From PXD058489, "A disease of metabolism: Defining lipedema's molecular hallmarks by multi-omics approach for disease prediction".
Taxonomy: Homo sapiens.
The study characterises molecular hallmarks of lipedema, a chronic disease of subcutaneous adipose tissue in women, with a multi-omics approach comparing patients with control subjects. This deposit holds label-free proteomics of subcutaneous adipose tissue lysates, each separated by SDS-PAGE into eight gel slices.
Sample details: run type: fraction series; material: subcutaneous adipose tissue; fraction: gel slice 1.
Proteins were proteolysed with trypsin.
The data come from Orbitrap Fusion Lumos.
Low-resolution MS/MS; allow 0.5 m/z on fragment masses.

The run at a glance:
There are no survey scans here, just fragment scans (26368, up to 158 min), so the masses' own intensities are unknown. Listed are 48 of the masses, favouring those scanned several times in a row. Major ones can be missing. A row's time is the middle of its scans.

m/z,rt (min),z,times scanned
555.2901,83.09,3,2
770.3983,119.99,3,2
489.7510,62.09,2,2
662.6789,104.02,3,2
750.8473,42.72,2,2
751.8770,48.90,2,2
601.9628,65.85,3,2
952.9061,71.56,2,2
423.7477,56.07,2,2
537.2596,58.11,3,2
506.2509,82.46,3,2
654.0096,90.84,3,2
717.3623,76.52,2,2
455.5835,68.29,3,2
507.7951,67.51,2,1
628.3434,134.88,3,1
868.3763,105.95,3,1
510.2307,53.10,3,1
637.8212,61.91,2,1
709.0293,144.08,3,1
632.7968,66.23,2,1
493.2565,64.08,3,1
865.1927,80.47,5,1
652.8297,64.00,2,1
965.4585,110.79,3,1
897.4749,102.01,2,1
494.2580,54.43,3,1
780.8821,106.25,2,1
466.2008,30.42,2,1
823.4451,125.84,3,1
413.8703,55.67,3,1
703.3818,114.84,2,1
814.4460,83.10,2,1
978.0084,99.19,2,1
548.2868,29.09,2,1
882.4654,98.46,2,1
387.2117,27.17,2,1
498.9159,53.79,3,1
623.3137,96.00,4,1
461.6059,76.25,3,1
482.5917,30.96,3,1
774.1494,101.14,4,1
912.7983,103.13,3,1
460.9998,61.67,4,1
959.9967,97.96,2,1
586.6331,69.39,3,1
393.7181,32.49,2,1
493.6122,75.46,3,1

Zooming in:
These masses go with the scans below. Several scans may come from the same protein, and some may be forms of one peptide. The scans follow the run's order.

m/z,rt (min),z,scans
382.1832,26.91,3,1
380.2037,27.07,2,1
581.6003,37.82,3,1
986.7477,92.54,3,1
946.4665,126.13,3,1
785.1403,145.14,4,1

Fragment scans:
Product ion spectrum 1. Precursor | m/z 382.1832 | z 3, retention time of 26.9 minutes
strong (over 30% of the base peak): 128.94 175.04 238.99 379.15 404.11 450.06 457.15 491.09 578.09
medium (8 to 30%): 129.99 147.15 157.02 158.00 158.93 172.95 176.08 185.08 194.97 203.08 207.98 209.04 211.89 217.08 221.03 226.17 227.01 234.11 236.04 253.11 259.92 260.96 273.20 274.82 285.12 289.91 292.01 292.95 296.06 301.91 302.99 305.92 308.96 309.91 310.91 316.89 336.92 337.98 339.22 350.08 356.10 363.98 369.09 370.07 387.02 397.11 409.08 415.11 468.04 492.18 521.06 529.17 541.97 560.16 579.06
Putative peptide: GTHTAVSSNDR, 0.99
Source protein: Endoplasmic reticulum aminopeptidase 1 (ERAP1, Q9NZ08)
Ion assignments: y1-H2O at 157.02; y1-NH3 at 158.00; y1 at 175.04; b3 at 296.06; y6²⁺ at 339.22; b4 at 397.11; y3 at 404.11; b5 at 468.04; y4 at 491.09; y4+i at 492.18; y5 at 578.09; y5+i at 579.06

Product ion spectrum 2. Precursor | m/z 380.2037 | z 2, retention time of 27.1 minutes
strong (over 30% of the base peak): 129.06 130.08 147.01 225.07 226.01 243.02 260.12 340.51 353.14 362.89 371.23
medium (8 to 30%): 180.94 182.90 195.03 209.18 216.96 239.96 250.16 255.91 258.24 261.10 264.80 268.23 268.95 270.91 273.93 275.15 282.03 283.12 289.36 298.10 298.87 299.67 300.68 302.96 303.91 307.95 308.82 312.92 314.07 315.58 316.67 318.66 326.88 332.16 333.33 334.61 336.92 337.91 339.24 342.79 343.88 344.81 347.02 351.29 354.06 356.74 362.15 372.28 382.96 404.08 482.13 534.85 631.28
Putative peptide: QGEANLK, 0.50 or QGANEIK, 0.10 or anything else, 0.40
More than one peptide fits the precursor and some of the fragments.
Ion assignments, taking the likeliest candidate: y1-H2O at 129.06; y1 at 147.01; y2 at 260.12; b3-NH3 at 298.10; parent-H2O²⁺ at 371.23; b5-H2O at 482.13; y6 at 631.28

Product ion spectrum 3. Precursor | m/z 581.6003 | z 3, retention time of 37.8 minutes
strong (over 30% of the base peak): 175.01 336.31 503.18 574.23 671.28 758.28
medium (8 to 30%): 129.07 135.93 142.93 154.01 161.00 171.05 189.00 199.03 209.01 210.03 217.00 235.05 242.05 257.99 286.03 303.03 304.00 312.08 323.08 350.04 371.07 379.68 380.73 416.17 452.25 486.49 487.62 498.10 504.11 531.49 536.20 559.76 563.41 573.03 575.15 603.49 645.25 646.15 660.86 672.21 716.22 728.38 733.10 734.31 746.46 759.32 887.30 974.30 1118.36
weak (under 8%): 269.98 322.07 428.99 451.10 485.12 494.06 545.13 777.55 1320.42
Putative peptide: STSM(ox)DSGSSESPASLKR, 0.99
Source protein: Intersectin-1 (ITSN1, Q15811)
Ion assignments: a2 at 161.00; b2-H2O at 171.05; y1 at 175.01; b2 at 189.00; b3-H2O at 257.99; b5²⁺ at 269.98; y2-NH3 at 286.03; y2 at 303.03; y6²⁺ at 336.31; y7²⁺ at 379.68; y3 at 416.17; b9²⁺ at 428.99; y4-H2O at 485.12; y9²⁺ at 487.62; y4 at 503.18; y4+i at 504.11; y10²⁺ at 531.49; y11²⁺ at 559.76; y5 at 574.23; y5+i at 575.15; y12²⁺ at 603.49; y13²⁺ at 660.86; y6 at 671.28; y6+i at 672.21; y14²⁺ at 734.31; y7 at 758.28; y7+i at 759.32; y15²⁺ at 777.55; y8 at 887.30; y9 at 974.30; y11 at 1118.36; y13 at 1320.42

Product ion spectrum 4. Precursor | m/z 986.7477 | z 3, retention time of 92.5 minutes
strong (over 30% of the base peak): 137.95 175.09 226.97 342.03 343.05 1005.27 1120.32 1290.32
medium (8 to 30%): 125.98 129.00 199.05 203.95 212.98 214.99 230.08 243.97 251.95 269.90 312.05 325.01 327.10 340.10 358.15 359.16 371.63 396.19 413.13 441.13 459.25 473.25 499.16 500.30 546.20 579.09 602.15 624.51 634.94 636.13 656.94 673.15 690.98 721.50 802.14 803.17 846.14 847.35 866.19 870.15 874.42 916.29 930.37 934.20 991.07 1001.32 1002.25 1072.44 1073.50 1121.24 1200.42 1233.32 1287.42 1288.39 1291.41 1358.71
Putative peptide: KQDDADQDMM(ox)M(ox)AGMASQAAQEAEINAR, 0.20 or KQDDADQDM(ox)M(ox)MAGMASQAAQEAEINAR, 0.20 or KQDDADQDM(ox)MM(ox)AGMASQAAQEAEINAR, 0.20 or KQDDADQDMM(ox)MAGM(ox)ASQAAQEAEINAR, 0.15 or anything else, 0.25
These differ only in where the modification sits.
Source protein: Laminin subunit gamma-1 (LAMC1, P11047), if the peptide is right
Ion assignments, taking the likeliest candidate: b2²⁺ at 129.00; y1 at 175.09; b4²⁺ at 243.97; y3-H2O at 342.03; y4 at 473.25; y5 at 602.15; b6 or y6 at 673.15; y7 at 802.14; b8 at 916.29; y8 at 930.37; y9 at 1001.32; y10 at 1072.44; y10+i at 1073.50; y11 at 1200.42; y12 at 1287.42; y12+i at 1288.39

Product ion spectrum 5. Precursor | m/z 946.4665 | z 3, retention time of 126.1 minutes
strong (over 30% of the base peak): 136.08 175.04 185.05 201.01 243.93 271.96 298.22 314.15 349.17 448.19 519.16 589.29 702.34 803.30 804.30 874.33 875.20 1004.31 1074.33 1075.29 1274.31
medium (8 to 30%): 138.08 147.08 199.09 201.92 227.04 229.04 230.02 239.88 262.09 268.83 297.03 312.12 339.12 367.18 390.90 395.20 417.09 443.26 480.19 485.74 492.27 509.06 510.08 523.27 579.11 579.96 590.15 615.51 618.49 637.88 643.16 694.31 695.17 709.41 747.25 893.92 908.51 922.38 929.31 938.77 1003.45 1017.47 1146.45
Putative peptide: LDSPPPSPITEASEAAEAAEAGNLAVSSR, 0.90
Source protein: 182 kDa tankyrase-1-binding protein (TNKS1BP1, Q9C0C2)
Ion assignments: y1 at 175.04; a2 at 201.01; b2 at 229.04; y2 at 262.09; y3 at 349.17; y4 at 448.19; b5 at 510.08; y5 at 519.16; y13²⁺ at 637.88; b7 at 694.31; b14-H2O²⁺ at 702.34; b15²⁺ at 747.25; y8 at 803.30; y8+i at 804.30; y9 at 874.33; y10 at 1003.45; y11 at 1074.33; y11+i at 1075.29

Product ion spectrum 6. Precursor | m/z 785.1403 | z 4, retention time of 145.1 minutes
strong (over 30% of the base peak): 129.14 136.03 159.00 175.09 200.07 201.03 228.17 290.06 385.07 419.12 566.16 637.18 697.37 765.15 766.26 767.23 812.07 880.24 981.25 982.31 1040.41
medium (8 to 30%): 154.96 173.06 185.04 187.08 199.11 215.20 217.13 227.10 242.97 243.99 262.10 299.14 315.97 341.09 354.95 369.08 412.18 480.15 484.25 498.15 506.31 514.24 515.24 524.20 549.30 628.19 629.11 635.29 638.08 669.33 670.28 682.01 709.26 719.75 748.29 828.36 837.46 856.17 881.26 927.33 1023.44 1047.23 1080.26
Putative peptide: VKLQELESLIANLGTGDEM(ox)VTDQAFEDR, 0.98
Source protein: Laminin subunit gamma-1 (LAMC1, P11047)
Ion assignments: y1 at 175.09; a2 at 200.07; b2 at 228.17; y2 at 290.06; b3 at 341.09; y3 at 419.12; y4 at 566.16; y5 at 637.18; y5+i at 638.08; y6-NH3 at 748.29; y6 at 765.15; y7 at 880.24; y7+i at 881.26; b8 at 927.33; y8 at 981.25; y8+i at 982.31; b9-NH3 at 1023.44; b9 at 1040.41; y9 at 1080.26

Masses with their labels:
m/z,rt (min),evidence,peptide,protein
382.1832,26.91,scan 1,GTHTAVSSNDR,ERAP1
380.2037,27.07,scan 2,QGEANLK (uncertain),-
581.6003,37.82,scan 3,STSM(ox)DSGSSESPASLKR,ITSN1
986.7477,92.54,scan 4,KQDDADQDMM(ox)M(ox)AGMASQAAQEAEINAR (only a guess),"LAMC1, if the peptide is right"
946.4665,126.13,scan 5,LDSPPPSPITEASEAAEAAEAGNLAVSSR,TNKS1BP1
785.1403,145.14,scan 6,VKLQELESLIANLGTGDEM(ox)VTDQAFEDR,LAMC1